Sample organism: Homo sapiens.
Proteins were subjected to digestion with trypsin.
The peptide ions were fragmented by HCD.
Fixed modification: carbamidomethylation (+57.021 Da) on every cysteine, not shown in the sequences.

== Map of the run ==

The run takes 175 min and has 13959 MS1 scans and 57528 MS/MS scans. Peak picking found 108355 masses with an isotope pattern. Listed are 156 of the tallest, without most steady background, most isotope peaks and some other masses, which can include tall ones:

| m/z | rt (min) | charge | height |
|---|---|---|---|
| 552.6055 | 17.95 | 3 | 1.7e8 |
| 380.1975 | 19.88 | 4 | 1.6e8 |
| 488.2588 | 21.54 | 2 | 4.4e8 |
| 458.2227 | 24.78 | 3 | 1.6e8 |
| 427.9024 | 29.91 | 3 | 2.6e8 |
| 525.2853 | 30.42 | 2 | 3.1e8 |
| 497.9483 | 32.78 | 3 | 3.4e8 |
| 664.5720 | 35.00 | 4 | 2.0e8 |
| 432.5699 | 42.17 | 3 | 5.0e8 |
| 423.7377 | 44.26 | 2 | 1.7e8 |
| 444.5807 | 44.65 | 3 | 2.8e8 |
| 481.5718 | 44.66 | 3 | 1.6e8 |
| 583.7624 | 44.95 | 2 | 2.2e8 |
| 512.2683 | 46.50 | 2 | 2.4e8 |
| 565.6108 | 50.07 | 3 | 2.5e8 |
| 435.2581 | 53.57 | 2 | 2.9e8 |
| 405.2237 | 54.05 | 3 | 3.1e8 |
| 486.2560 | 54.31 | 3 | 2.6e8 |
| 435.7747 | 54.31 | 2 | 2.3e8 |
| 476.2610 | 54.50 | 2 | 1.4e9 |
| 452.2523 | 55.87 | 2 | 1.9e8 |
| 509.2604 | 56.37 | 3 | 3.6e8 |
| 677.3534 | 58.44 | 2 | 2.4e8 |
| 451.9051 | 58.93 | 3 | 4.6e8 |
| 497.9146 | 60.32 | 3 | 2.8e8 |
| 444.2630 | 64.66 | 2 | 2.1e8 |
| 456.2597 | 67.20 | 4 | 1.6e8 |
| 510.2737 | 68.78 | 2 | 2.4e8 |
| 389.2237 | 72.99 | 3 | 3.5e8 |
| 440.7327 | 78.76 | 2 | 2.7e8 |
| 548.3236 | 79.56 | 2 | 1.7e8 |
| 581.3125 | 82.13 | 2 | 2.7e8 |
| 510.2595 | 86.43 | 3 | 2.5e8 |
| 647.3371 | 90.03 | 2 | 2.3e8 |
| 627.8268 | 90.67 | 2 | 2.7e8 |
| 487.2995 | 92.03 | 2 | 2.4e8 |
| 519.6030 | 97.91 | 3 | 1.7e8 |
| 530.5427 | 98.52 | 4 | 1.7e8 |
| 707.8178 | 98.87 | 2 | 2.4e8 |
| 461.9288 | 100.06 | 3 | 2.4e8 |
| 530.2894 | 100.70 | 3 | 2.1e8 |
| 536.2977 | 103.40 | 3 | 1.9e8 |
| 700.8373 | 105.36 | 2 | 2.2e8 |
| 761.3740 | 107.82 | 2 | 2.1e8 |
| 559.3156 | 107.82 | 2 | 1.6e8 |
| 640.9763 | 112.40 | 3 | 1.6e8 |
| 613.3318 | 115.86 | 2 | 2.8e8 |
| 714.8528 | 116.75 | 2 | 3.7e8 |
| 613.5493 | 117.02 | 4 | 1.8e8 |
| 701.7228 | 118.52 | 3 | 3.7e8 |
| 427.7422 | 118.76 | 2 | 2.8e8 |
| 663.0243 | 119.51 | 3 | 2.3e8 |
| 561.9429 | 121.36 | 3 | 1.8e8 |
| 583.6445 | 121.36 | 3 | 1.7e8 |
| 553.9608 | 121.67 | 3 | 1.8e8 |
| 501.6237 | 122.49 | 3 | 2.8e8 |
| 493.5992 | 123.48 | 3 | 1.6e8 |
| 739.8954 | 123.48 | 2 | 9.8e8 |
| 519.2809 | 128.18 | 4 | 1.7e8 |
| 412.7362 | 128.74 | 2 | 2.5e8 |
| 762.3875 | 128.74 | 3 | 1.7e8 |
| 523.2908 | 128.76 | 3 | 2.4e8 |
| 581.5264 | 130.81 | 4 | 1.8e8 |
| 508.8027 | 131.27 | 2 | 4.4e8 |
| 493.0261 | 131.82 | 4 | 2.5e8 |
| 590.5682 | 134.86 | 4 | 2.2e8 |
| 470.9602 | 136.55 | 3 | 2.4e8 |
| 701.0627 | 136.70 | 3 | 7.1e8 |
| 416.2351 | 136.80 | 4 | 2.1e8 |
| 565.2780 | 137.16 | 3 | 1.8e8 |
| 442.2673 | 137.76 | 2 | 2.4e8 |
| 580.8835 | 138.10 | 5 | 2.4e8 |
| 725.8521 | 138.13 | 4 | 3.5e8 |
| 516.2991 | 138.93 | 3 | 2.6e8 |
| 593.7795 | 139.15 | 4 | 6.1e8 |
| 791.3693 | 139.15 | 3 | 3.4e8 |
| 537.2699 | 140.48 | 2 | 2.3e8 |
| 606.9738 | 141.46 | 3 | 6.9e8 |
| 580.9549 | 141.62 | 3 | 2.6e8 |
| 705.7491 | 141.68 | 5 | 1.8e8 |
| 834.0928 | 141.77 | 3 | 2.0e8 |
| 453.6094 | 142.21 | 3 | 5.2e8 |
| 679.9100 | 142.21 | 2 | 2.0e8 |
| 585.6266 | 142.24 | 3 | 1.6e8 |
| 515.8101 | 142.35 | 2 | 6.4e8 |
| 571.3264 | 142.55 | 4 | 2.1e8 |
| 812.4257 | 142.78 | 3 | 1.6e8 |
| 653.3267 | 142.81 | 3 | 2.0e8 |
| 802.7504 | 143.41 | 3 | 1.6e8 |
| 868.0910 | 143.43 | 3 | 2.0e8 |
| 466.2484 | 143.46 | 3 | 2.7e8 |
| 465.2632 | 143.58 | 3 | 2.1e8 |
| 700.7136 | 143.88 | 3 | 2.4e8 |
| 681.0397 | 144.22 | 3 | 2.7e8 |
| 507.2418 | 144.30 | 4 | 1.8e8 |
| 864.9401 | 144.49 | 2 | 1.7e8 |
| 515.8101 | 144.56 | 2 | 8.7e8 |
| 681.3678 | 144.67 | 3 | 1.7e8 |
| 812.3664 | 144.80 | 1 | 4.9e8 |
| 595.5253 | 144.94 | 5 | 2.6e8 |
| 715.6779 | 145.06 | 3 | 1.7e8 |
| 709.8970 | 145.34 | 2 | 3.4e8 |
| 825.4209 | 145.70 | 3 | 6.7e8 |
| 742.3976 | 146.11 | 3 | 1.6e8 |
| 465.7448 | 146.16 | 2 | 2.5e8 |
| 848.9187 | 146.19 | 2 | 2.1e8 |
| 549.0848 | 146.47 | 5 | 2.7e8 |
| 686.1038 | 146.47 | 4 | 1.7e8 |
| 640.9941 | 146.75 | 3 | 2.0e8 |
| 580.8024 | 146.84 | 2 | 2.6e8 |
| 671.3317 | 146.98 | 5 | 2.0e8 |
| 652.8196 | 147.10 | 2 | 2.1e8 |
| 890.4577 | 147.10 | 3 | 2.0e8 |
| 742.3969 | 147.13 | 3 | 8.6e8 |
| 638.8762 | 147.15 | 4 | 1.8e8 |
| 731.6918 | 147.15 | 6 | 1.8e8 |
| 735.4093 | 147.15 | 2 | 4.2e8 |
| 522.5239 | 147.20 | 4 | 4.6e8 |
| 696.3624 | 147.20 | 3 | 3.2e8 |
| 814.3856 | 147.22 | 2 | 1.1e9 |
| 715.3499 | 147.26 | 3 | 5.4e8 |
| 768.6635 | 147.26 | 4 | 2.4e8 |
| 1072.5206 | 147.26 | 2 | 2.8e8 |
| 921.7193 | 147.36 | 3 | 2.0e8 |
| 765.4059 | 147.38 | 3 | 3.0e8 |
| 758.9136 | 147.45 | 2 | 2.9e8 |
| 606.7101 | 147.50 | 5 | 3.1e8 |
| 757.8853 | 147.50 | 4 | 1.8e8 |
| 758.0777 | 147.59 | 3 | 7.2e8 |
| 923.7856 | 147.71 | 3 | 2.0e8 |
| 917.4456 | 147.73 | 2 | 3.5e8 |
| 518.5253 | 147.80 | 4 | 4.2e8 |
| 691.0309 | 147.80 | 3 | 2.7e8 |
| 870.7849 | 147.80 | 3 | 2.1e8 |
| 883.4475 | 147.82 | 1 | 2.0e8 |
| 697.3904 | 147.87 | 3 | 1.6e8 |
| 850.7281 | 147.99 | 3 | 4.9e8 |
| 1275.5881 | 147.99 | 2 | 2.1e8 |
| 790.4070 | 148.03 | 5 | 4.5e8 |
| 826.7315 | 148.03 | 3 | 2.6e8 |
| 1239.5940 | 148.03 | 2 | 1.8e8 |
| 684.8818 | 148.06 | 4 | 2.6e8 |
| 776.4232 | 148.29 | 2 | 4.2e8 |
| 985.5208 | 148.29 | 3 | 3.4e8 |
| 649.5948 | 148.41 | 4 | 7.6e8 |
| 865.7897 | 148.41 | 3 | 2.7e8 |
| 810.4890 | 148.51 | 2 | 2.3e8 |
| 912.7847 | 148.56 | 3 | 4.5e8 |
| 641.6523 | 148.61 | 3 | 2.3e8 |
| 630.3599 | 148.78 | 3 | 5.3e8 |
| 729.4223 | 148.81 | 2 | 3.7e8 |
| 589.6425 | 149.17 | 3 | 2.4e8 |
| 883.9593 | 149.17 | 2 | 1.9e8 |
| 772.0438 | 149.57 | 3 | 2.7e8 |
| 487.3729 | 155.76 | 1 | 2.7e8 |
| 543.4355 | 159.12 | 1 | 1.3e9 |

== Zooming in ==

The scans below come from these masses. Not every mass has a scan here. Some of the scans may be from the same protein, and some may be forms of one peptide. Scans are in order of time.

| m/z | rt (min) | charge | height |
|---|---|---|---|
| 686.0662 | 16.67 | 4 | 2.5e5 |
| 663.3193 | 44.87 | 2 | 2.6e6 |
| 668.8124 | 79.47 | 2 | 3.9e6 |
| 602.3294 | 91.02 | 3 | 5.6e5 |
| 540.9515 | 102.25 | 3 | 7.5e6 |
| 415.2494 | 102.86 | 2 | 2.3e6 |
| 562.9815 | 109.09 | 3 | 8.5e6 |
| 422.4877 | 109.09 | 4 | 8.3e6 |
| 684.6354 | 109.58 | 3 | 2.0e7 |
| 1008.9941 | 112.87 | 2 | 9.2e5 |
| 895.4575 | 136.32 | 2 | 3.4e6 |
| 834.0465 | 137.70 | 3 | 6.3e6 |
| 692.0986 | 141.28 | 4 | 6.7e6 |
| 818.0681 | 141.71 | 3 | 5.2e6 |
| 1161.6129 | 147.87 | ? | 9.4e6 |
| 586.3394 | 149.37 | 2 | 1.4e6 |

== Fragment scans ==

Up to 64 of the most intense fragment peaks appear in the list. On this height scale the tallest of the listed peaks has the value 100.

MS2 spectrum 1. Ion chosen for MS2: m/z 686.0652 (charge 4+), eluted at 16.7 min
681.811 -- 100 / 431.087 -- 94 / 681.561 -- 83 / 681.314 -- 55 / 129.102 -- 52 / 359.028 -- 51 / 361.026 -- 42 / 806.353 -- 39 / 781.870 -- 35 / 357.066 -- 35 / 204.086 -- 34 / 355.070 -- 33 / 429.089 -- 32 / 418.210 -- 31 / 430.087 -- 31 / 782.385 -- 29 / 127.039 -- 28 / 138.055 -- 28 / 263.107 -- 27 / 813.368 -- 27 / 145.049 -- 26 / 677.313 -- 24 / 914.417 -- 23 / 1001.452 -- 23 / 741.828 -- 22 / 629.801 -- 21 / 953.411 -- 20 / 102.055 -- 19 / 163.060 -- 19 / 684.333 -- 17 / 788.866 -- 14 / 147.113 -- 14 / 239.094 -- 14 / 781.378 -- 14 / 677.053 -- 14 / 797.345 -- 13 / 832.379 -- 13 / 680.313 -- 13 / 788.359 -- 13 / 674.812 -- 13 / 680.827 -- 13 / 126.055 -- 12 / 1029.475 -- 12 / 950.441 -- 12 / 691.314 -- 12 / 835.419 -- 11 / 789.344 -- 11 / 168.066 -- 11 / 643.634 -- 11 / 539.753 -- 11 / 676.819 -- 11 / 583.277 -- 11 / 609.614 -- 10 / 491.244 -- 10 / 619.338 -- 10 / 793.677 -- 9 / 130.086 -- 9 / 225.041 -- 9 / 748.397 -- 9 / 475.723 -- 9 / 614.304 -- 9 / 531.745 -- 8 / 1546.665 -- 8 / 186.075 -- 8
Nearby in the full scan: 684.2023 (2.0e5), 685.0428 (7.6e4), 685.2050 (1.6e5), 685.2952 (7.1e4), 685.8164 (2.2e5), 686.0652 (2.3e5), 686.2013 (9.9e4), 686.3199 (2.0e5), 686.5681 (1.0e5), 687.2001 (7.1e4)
Possible identities: no confident match

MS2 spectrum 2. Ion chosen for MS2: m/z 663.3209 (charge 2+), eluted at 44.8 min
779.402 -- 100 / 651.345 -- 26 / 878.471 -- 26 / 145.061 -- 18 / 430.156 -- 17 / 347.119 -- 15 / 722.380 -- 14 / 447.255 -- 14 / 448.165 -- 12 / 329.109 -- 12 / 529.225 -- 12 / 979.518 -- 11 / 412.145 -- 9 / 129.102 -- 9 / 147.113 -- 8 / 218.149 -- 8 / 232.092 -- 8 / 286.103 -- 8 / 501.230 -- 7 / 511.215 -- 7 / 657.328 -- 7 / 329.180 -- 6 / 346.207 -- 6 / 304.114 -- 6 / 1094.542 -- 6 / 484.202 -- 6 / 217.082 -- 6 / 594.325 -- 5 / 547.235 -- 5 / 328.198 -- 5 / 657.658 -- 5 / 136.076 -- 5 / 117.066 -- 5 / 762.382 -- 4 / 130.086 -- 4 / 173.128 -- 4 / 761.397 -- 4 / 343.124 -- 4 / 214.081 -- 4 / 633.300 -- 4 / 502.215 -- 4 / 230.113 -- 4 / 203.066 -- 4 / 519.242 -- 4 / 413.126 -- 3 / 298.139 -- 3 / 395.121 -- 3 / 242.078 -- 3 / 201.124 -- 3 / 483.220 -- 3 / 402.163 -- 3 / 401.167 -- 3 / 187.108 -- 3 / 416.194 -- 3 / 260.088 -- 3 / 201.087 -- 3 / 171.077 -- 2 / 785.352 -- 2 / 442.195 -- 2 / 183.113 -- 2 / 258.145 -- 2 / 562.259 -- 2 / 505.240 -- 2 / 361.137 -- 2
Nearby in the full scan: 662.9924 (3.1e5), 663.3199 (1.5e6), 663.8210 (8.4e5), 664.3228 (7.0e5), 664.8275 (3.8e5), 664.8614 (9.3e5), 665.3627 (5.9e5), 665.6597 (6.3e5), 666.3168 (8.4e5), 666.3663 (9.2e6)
Possible identities:
- SGSDTVGAGFTQAK: 99%
Protein: Heat shock 70 kDa protein 12A (HSPA12A, O43301)
Marked peaks:
* 117.066 = a2+
* 129.102 = y1-H2O+
* 130.086 = y1-NH3+
* 145.061 = b2+
* 147.113 = y1+
* 201.124 = y2-NH3+
* 203.066 = internal SD
* 214.081 = b3-H2O+
* 217.082 = internal DT
* 218.149 = y2+
* 230.113 = internal TQ
* 232.092 = b3+
* 242.078 = internal GSD-H2O
* 258.145 = internal TVG
* 260.088 = internal GSD
* 286.103 = internal SDT-H2O
* 304.114 = internal SDT
* 328.198 = y3-H2O+
* 329.109 = b4-H2O+
* 329.180 = y3-NH3+
* 346.207 = y3+
* 347.119 = b4+
* 361.137 = internal GSDT
* 430.156 = b5-H2O+
* 447.255 = y4+
* 448.165 = b5+
* 519.242 = a6+
* 529.225 = b6-H2O+
* 547.235 = b6+
* 594.325 = y5+
* 651.345 = y6+
* 722.380 = y7+
* 761.397 = y8-H2O+
* 762.382 = y8-NH3+
* 779.402 = y8+
* 878.471 = y9+
* 979.518 = y10+
* 1094.542 = y11+

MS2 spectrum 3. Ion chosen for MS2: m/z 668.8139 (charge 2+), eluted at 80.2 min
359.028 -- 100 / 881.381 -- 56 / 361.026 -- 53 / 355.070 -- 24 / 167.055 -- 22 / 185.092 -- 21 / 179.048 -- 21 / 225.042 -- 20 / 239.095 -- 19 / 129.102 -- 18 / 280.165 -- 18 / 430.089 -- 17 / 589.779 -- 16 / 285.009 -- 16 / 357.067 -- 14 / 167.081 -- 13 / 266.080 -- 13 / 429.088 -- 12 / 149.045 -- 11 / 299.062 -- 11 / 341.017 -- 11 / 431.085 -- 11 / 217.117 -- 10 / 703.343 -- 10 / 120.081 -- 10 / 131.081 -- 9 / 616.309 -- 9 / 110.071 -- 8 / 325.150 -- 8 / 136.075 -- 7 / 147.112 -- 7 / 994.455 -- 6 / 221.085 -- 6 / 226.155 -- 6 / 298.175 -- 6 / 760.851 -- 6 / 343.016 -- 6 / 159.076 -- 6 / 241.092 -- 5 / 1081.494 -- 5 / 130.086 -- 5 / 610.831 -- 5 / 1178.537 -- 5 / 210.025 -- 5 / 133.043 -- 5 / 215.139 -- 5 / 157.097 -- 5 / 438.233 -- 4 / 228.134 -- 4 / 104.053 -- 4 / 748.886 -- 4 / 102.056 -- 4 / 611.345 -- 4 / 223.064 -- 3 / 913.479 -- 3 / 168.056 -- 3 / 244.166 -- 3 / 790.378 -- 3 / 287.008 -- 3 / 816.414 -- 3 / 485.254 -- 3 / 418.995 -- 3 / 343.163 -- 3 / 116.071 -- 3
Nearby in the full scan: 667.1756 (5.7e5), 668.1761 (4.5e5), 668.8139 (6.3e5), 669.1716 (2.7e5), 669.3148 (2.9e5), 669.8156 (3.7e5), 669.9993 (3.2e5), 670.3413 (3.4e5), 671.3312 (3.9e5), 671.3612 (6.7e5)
Possible identities: no peptide assigned

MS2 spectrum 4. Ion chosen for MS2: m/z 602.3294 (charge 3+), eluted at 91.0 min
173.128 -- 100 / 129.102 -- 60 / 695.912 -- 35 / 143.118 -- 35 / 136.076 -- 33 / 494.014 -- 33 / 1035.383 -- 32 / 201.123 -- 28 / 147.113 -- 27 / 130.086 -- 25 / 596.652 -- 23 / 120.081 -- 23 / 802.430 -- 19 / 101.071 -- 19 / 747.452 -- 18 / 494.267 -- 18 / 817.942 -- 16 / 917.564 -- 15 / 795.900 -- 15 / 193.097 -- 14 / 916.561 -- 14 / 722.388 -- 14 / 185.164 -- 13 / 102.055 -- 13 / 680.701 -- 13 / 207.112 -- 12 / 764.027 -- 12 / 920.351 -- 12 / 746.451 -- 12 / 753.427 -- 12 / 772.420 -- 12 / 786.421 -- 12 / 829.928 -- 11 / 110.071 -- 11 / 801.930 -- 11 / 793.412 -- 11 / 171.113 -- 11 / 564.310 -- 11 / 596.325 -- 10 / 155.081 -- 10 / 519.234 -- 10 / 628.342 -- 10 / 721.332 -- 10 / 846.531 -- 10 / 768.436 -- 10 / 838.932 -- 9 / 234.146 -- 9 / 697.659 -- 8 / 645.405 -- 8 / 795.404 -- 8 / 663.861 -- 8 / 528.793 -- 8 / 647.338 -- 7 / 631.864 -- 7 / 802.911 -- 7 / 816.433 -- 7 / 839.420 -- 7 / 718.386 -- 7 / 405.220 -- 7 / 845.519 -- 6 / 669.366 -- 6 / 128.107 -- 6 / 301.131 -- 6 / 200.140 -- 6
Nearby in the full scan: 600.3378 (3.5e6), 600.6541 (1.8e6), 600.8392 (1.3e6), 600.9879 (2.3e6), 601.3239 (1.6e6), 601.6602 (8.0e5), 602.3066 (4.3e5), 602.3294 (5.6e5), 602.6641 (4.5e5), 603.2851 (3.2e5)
Possible identities:
- NRVLEGVIDRYQQSK: 75%
- something unlisted: 25%
Protein: E3 ubiquitin-protein ligase TRIM9 (TRIM9, Q9C026), if the peptide is right
Marked peaks:
* 101.071 = immonium Q
* 102.055 = immonium E
* 129.102 = y1-H2O+
* 130.086 = y1-NH3+
* 136.076 = immonium Y
* 147.113 = y1+
* 234.146 = y2+
* 405.220 = y6++
* 564.310 = y14+++
* 596.325 = p-H2O+++
* 596.652 = p-NH3+++
* 669.366 = b6+
* 718.386 = y12++
* 722.388 = b12++
* 768.436 = b7+
* 786.421 = b13++
* 829.928 = b14++

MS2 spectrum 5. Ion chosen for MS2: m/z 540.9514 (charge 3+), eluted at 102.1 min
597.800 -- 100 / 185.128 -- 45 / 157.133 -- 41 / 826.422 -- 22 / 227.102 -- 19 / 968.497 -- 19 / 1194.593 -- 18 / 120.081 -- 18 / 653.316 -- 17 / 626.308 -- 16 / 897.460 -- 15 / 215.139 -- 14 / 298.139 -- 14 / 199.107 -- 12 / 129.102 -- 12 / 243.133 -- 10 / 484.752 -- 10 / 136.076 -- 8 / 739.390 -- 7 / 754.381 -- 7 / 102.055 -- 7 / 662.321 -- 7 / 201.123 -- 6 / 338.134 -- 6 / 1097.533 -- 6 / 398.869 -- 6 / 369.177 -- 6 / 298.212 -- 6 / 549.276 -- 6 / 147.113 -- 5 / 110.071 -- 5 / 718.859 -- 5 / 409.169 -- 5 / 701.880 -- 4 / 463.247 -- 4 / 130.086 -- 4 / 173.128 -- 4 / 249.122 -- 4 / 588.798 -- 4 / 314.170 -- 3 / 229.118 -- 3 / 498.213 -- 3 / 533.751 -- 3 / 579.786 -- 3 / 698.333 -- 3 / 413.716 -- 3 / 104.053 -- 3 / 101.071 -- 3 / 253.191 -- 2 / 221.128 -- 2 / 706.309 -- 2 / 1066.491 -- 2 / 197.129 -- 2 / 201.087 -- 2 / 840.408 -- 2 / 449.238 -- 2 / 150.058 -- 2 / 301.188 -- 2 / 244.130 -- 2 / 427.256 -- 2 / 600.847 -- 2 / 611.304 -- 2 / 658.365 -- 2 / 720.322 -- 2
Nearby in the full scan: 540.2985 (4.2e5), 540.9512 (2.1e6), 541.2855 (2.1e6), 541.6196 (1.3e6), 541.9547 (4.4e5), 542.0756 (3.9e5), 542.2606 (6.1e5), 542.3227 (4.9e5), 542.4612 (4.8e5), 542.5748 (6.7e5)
Possible identities:
- IALEPEAASIYCRK: 99%
Protein: Heat shock 70 kDa protein 12A (HSPA12A, O43301)
Marked peaks:
* 102.055 = immonium E
* 129.102 = y1-H2O+
* 130.086 = y1-NH3+
* 136.076 = immonium Y
* 147.113 = y1+
* 157.133 = a2+
* 173.128 = internal SI-CO
* 185.128 = b2+
* 199.107 = internal EP-CO
* 201.087 = internal EA
* 201.123 = internal SI
* 215.139 = internal LE-CO
* 227.102 = internal EP
* 243.133 = internal LE
* 298.139 = internal PEA
* 298.212 = b3+
* 314.170 = internal ALE
* 369.177 = internal PEAA
* 413.716 = y6++
* 427.256 = b4+
* 449.238 = y7++
* 463.247 = y3+
* 484.752 = y8++
* 549.276 = y9++
* 588.798 = y10-H2O++
* 597.800 = y10++
* 626.308 = y4+
* 653.316 = y11-H2O++
* 662.321 = y11++
* 718.859 = y12++
* 739.390 = y5+
* 754.381 = y13++
* 826.422 = y6+
* 897.460 = y7+
* 968.497 = y8+
* 1097.533 = y9+
* 1194.593 = y10+

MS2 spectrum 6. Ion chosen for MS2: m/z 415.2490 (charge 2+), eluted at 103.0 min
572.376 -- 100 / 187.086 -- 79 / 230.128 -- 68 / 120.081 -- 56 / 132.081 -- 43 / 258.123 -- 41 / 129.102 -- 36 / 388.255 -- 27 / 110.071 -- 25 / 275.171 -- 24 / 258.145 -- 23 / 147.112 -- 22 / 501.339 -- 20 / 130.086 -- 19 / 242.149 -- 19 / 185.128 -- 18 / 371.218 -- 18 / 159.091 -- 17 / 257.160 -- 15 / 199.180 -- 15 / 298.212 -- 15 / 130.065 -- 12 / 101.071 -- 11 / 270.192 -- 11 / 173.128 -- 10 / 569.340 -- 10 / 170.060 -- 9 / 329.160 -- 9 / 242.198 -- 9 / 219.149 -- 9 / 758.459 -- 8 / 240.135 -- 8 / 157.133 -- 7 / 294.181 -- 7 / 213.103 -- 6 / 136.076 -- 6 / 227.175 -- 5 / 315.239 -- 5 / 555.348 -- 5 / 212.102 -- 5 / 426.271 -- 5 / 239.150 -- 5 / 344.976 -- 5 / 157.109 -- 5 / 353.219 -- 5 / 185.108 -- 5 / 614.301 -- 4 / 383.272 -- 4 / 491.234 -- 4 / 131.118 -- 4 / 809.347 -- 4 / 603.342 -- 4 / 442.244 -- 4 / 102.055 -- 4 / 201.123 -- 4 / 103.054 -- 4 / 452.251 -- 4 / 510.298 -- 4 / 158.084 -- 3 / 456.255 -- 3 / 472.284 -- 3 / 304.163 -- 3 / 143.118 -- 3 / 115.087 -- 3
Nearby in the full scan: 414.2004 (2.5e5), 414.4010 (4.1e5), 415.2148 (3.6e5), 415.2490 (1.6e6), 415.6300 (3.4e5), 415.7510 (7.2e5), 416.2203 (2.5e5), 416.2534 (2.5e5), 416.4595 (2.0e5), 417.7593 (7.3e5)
Possible identities:
- AWALLQK: 99%
Protein: Bifunctional coenzyme A synthase (COASY, Q13057)
Marked peaks:
* 101.071 = immonium Q
* 129.102 = y1-H2O+
* 130.086 = y1-NH3+
* 147.112 = y1+
* 157.133 = internal AL-CO
* 159.091 = immonium W
* 185.128 = internal AL
* 199.180 = internal LL-CO
* 227.175 = internal LL
* 230.128 = a2+
* 242.149 = internal LQ
* 257.160 = y2-H2O+
* 258.123 = b2+
* 258.145 = y2-NH3+
* 275.171 = y2+
* 298.212 = internal ALL
* 329.160 = b3+
* 371.218 = y6-NH3++
* 388.255 = y3+
* 426.271 = internal ALLQ
* 442.244 = b4+
* 501.339 = y4+
* 555.348 = y5-NH3+
* 572.376 = y5+
* 758.459 = y6+

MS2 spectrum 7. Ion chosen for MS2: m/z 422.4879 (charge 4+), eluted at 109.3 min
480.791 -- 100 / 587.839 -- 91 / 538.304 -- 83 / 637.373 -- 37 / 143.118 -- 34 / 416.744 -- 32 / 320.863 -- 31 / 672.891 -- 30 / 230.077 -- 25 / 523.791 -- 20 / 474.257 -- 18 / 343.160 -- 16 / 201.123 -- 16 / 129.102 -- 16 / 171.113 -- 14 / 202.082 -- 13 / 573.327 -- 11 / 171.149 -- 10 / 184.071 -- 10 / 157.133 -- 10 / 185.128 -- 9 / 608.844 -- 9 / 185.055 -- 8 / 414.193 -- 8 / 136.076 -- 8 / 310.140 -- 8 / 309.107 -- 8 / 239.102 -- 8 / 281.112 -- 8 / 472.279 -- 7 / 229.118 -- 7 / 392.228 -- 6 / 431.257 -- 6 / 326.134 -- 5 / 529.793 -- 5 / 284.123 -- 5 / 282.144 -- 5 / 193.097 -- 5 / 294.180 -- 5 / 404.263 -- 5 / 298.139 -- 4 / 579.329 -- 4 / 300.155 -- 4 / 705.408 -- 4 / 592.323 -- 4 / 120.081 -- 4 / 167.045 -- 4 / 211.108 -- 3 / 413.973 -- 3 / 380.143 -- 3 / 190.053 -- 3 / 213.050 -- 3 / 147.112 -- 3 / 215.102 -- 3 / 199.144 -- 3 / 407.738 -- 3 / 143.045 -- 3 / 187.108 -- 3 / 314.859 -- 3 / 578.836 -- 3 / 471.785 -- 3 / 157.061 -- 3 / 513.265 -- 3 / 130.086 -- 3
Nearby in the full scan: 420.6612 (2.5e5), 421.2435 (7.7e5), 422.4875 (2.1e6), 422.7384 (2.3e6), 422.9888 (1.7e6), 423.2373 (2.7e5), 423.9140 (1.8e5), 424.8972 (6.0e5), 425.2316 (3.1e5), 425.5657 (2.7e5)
Possible identities:
- NDLAVVDVRIGMTRK: 99%
Protein: Nucleolin (NCL, P19338)
Marked peaks:
* 129.102 = y1-H2O+
* 130.086 = y1-NH3+
* 143.118 = internal AV-CO
* 147.112 = y1+
* 157.133 = internal LA-CO
* 171.113 = internal AV
* 171.149 = internal VV-CO
* 185.128 = internal LA
* 187.108 = internal VD-CO
* 199.144 = internal VV
* 201.123 = internal DL-CO
* 202.082 = a2+
* 213.050 = b2-NH3+
* 215.102 = internal VD
* 229.118 = internal DL
* 230.077 = b2+
* 300.155 = internal DLA
* 320.863 = y8+++
* 326.134 = b3-NH3+
* 343.160 = b3+
* 392.228 = y10+++
* 404.263 = y3+
* 414.193 = b4+
* 431.257 = y7++
* 471.785 = y8-H2O++
* 472.279 = y8-NH3++
* 480.791 = y8++
* 513.265 = b5+
* 529.793 = y9-NH3++
* 538.304 = y9++
* 578.836 = y10-H2O++
* 579.329 = y10-NH3++
* 587.839 = y10++
* 592.323 = y5+
* 637.373 = y11++
* 672.891 = y12++
* 705.408 = y6+

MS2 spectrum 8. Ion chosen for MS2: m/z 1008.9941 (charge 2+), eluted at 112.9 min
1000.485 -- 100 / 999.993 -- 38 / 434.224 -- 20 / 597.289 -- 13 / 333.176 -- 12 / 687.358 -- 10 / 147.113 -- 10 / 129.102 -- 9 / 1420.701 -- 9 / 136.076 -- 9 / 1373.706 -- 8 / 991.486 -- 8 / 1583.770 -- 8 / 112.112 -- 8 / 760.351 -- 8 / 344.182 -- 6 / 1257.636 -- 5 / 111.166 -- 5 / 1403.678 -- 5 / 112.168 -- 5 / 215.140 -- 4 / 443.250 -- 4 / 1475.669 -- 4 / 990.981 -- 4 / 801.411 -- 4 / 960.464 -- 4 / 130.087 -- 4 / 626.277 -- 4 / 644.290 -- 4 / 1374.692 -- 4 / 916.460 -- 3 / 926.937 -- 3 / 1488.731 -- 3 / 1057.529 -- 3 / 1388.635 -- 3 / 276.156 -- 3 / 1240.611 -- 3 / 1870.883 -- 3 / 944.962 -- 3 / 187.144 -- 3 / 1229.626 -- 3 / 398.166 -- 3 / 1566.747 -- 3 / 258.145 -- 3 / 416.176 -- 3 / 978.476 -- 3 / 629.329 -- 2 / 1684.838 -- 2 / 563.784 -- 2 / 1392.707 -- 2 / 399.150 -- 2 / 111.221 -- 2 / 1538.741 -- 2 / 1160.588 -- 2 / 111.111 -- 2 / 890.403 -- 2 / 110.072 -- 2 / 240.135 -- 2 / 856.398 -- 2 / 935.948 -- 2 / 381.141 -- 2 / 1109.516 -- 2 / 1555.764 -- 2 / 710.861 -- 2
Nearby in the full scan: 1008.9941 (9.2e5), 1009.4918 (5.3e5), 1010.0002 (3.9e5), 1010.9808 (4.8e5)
Possible identities:
- QGTEIDGRSISLYYTGEK: 99%
Protein: Nucleolin (NCL, P19338)
Marked peaks:
* 129.102 = y1-H2O+
* 130.087 = y1-NH3+
* 136.076 = immonium Y
* 147.113 = y1+
* 258.145 = y2-H2O+
* 276.156 = y2+
* 333.176 = y3+
* 344.182 = internal TEI
* 398.166 = b4-H2O+
* 399.150 = b4-NH3+
* 416.176 = b4+
* 434.224 = y4+
* 563.784 = b11-H2O++
* 597.289 = y5+
* 626.277 = b6-H2O+
* 629.329 = b12++
* 644.290 = b6+
* 687.358 = y12++
* 710.861 = b13++
* 760.351 = y6+
* 801.411 = y14++
* 856.398 = y7-NH3+
* 916.460 = y16++
* 926.937 = b17-H2O++
* 935.948 = b17++
* 944.962 = y17++
* 960.464 = y8+
* 999.993 = p-H2O++
* 1000.485 = p-NH3++
* 1057.529 = b10+
* 1160.588 = y10+
* 1240.611 = b12-NH3+
* 1257.636 = b12+
* 1373.706 = y12+
* 1392.707 = a13+
* 1403.678 = b13-NH3+
* 1420.701 = b13+
* 1488.731 = y13+
* 1566.747 = b14-NH3+
* 1583.770 = b14+
* 1684.838 = b15+
* 1870.883 = b17+

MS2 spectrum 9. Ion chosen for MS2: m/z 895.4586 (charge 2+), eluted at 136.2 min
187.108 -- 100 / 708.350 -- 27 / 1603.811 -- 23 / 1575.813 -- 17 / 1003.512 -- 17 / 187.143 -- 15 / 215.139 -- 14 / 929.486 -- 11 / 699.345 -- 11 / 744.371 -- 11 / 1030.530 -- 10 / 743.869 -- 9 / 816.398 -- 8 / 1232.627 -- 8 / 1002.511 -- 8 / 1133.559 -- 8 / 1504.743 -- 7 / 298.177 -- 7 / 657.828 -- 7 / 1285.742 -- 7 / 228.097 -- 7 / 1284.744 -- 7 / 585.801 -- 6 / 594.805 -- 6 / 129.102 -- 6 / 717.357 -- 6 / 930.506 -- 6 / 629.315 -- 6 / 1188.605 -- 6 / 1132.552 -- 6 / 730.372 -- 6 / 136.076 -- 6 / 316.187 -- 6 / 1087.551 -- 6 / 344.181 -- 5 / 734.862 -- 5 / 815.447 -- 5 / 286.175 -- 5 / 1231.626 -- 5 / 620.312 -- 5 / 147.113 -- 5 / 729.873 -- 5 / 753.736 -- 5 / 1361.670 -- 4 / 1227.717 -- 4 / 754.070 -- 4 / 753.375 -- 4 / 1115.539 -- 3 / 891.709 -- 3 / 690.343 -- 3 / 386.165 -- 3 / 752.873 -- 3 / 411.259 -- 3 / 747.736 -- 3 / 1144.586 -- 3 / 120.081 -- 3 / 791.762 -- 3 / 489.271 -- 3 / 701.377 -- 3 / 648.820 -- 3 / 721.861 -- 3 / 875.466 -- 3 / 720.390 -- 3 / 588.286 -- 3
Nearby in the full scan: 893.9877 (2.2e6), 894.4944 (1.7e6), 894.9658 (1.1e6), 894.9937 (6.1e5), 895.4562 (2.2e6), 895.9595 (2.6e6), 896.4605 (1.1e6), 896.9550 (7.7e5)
Possible identities:
- CGTLRLDLTGTSGTAVPA: 99%
Protein: Heat shock 70 kDa protein 12A (HSPA12A, O43301)
Marked peaks:
* 187.108 = y2+
* 187.143 = internal TL-CO
* 215.139 = internal TL
* 286.175 = y3+
* 585.801 = b11-H2O++
* 588.286 = b5+
* 594.805 = b11++
* 629.315 = b12-H2O++
* 657.828 = b13-H2O++
* 701.377 = b6+
* 708.350 = b14-H2O++
* 717.357 = b14++
* 743.869 = b15-H2O++
* 744.371 = b15-H2O++ isotope
* 752.873 = b15++
* 753.375 = b15++ isotope
* 815.447 = y17++
* 816.398 = b7+
* 929.486 = b8+
* 1030.530 = b9+
* 1087.551 = b10+
* 1188.605 = b11+
* 1504.743 = b15+
* 1575.813 = a16+
* 1603.811 = b16+

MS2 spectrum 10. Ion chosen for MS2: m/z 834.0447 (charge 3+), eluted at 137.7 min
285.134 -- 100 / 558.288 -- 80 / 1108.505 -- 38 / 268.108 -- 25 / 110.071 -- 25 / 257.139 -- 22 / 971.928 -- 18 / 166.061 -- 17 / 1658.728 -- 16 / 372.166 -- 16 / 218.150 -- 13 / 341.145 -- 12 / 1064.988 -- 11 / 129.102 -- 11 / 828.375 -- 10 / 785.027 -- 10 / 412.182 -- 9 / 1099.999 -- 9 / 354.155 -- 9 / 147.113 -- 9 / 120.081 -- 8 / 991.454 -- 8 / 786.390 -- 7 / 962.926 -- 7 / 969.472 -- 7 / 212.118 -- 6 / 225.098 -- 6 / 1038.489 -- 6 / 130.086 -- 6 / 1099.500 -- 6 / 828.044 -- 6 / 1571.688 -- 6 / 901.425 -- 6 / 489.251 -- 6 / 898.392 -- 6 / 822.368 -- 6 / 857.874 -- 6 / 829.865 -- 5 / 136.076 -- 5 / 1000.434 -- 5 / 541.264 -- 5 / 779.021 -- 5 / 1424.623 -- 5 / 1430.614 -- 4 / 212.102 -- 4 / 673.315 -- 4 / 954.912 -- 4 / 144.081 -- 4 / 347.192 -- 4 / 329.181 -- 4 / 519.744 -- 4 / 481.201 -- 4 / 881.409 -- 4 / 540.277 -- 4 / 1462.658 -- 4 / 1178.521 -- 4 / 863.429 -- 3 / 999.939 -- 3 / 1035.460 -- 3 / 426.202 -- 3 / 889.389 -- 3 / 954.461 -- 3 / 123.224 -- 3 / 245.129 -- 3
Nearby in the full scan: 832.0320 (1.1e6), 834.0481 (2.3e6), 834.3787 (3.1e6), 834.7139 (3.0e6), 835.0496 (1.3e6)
Possible identities:
- FHSFGYAARDFYHDLDPNEAK: 99%
Protein: Heat shock 70 kDa protein 12A (HSPA12A, O43301)
Marked peaks:
* 110.071 = immonium H
* 120.081 = immonium F
* 129.102 = y1-H2O+
* 130.086 = y1-NH3+
* 136.076 = immonium Y
* 147.113 = y1+
* 212.102 = internal PN
* 218.150 = y2+
* 225.098 = internal HS
* 257.139 = a2+
* 285.134 = b2+
* 329.181 = y3-H2O+
* 341.145 = internal PNE
* 347.192 = y3+
* 354.155 = b3-H2O+
* 372.166 = b3+
* 412.182 = internal PNEA
* 481.201 = internal HDLD
* 519.744 = y9++
* 540.277 = y5-H2O+
* 541.264 = y5-NH3+
* 558.288 = y5+
* 673.315 = y6+
* 785.027 = y20+++
* 828.044 = p-H2O+++
* 828.375 = p-NH3+++
* 857.874 = b14++
* 901.425 = y8+
* 971.928 = b16++
* 991.454 = y17++
* 1038.489 = y9+
* 1064.988 = y18++
* 1099.500 = y19-H2O++
* 1099.999 = y19-NH3++
* 1108.505 = y19++
* 1462.658 = b12+

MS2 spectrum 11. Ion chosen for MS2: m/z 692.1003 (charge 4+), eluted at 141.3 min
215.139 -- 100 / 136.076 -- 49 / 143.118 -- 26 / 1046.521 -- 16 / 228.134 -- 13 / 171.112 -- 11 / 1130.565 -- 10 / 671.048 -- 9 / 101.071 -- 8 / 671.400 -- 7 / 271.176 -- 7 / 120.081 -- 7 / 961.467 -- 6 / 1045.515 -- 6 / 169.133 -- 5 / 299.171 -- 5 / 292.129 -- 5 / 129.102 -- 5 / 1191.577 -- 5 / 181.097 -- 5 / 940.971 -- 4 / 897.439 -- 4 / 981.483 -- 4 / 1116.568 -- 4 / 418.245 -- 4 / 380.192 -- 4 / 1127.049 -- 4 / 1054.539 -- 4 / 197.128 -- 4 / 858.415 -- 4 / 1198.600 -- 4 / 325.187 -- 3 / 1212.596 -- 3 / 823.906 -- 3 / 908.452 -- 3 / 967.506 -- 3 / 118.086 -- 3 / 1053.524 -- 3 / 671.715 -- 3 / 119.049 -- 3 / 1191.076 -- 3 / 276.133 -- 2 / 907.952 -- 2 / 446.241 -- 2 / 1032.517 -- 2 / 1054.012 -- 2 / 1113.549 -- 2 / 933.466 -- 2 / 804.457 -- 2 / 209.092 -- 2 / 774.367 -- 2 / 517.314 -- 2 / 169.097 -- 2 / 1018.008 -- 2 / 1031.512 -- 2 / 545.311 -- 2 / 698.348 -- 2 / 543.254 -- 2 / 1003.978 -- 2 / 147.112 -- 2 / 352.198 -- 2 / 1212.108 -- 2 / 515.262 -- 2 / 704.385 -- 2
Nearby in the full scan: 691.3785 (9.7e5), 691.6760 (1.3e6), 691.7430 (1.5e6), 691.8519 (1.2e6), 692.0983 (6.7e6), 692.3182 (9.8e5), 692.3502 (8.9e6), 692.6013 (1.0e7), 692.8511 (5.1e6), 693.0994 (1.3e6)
Possible identities:
- GLGAFVIDSDHLGHRAYAPGGPAYQPV: 90%
Protein: Bifunctional coenzyme A synthase (COASY, Q13057)
Marked peaks:
* 101.071 = immonium Q
* 118.086 = y1+
* 120.081 = immonium F
* 136.076 = immonium Y
* 143.118 = a2+
* 169.097 = internal AP
* 171.112 = b2+
* 197.128 = y2-H2O+
* 215.139 = y2+
* 228.134 = b3+
* 271.176 = a4+
* 276.133 = internal GAF
* 292.129 = internal YQ
* 299.171 = b4+
* 325.187 = y3-H2O+
* 380.192 = internal PGGPA
* 418.245 = a5+
* 446.241 = b5+
* 517.314 = a6+
* 543.254 = internal PGGPAY
* 545.311 = b6+
* 940.971 = b18++
* 1018.008 = b20++
* 1046.521 = b21++
* 1130.565 = b23++
* 1212.108 = b24++

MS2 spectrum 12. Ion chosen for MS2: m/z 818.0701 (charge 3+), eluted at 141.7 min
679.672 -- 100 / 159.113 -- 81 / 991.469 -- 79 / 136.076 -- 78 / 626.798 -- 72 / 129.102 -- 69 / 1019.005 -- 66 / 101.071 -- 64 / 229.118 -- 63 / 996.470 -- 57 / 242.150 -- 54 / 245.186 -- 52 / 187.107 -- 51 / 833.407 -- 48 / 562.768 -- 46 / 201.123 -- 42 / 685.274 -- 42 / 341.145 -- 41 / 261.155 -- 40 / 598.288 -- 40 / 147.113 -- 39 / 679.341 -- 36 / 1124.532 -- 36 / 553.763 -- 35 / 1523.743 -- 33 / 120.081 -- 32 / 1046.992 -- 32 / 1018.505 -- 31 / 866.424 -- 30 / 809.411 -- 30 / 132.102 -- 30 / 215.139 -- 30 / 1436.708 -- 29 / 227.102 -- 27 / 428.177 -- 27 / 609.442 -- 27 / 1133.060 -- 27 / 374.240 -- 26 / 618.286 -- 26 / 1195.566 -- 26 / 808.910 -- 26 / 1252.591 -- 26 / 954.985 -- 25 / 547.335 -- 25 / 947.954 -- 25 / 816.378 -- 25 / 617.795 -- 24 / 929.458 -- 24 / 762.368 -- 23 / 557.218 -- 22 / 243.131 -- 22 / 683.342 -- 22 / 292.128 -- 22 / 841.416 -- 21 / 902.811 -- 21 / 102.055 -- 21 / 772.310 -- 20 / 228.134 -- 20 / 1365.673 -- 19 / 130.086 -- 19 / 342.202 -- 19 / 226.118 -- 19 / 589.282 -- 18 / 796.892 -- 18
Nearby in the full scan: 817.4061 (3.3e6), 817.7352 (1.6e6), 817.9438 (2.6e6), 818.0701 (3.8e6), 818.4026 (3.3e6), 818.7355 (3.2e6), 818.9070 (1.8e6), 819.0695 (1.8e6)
Possible identities:
- QFMRQAAYQAGLASPENSEQLI: 99%
Protein: Heat shock 70 kDa protein 12A (HSPA12A, O43301)
Marked peaks:
* 101.071 = a1+
* 102.055 = immonium E
* 120.081 = immonium F
* 132.102 = y1+
* 136.076 = immonium Y
* 242.150 = internal AGL
* 245.186 = y2+
* 341.145 = internal PEN
* 428.177 = internal SPEN
* 553.763 = b9-H2O++
* 557.218 = internal PENSE
* 562.768 = b9++
* 589.282 = b10-H2O++
* 598.288 = b10++
* 617.795 = b11-H2O++
* 618.286 = b11-NH3++
* 626.798 = b11++
* 683.342 = b12++
* 685.274 = internal PENSEQ
* 762.368 = b6+
* 816.378 = b7-NH3+
* 833.407 = b7+
* 866.424 = b16-H2O++
* 929.458 = y8+
* 996.470 = b8+
* 1124.532 = b9+
* 1195.566 = b10+
* 1252.591 = b11+
* 1365.673 = b12+
* 1436.708 = b13+
* 1523.743 = b14+

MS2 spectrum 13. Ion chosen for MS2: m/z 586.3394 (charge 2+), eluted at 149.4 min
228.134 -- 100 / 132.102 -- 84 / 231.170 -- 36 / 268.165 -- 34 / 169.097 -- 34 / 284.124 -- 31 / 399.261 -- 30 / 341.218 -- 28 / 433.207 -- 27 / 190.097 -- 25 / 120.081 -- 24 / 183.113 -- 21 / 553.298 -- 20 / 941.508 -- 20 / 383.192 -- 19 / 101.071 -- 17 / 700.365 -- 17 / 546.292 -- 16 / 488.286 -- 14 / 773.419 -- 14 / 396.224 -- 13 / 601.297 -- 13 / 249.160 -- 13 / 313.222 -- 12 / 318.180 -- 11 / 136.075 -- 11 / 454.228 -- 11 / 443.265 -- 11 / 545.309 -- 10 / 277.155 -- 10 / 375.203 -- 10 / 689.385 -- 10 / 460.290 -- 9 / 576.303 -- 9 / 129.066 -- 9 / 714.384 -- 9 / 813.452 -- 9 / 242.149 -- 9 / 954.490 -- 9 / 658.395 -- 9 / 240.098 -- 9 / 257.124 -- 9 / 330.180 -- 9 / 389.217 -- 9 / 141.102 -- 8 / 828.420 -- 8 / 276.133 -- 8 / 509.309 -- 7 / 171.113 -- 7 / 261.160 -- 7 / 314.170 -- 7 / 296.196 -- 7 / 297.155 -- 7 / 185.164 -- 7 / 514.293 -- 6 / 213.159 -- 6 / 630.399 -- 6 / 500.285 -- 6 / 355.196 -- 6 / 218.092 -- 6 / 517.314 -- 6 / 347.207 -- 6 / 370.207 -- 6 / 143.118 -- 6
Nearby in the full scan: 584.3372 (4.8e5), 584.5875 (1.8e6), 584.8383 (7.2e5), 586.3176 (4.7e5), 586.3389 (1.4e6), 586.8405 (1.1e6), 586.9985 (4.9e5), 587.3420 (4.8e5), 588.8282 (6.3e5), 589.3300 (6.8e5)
Possible identities:
- GAVLFGLDPAVI: 99%
Protein: Heat shock 70 kDa protein 12A (HSPA12A, O43301)
Marked peaks:
* 101.071 = a2+
* 120.081 = immonium F
* 129.066 = b2+
* 132.102 = y1+
* 141.102 = internal PA-CO
* 143.118 = internal AV-CO
* 169.097 = internal PA
* 171.113 = internal AV
* 213.159 = y2-H2O+
* 228.134 = b3+
* 231.170 = y2+
* 261.160 = internal LF
* 268.165 = internal PAV
* 284.124 = internal DPA
* 313.222 = a4+
* 318.180 = internal LFG
* 341.218 = b4+
* 383.192 = internal GLDP
* 399.261 = y4+
* 433.207 = internal FGLD
* 460.290 = a5+
* 488.286 = b5+
* 517.314 = a6+
* 545.309 = b6+
* 630.399 = a7+
* 658.395 = b7+
* 773.419 = b8+
* 813.452 = y8-H2O+
* 941.508 = b10+

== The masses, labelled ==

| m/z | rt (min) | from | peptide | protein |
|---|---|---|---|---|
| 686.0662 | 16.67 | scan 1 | unassigned | - |
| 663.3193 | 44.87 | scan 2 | SGSDTVGAGFTQAK | HSPA12A |
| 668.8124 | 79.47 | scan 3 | unassigned | - |
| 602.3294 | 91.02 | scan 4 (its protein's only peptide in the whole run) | NRVLEGVIDRYQQSK (uncertain) | TRIM9, if the peptide is right (rests on one peptide) |
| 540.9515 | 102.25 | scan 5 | IALEPEAASIYCRK | HSPA12A |
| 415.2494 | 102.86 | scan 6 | AWALLQK | COASY |
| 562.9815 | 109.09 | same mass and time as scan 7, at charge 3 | NDLAVVDVRIGMTRK | NCL |
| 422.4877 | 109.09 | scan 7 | NDLAVVDVRIGMTRK | NCL |
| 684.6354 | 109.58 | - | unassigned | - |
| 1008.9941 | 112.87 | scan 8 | QGTEIDGRSISLYYTGEK | NCL |
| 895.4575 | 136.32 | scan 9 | CGTLRLDLTGTSGTAVPA | HSPA12A |
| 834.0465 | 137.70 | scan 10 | FHSFGYAARDFYHDLDPNEAK | HSPA12A |
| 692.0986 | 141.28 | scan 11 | GLGAFVIDSDHLGHRAYAPGGPAYQPV | COASY |
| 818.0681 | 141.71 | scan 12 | QFMRQAAYQAGLASPENSEQLI | HSPA12A |
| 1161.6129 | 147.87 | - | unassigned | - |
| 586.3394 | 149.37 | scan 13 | GAVLFGLDPAVI | HSPA12A |

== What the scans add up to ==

- Scans 2, 5, 9, 10, 12 and 13: 6 peptides of Heat shock 70 kDa protein 12A (HSPA12A, O43301). These scans cover residues 111-131, 213-248, 267-280, 517-528 and 621-638 of its 675 residues.
- Scans 6 and 11: 2 peptides of Bifunctional coenzyme A synthase (COASY, Q13057). These scans cover residues 380-406 and 548-554 of its 564 residues.
- Scans 7 and 8: 2 peptides of Nucleolin (NCL, P19338). These scans cover residues 334-348 and 450-467 of its 710 residues.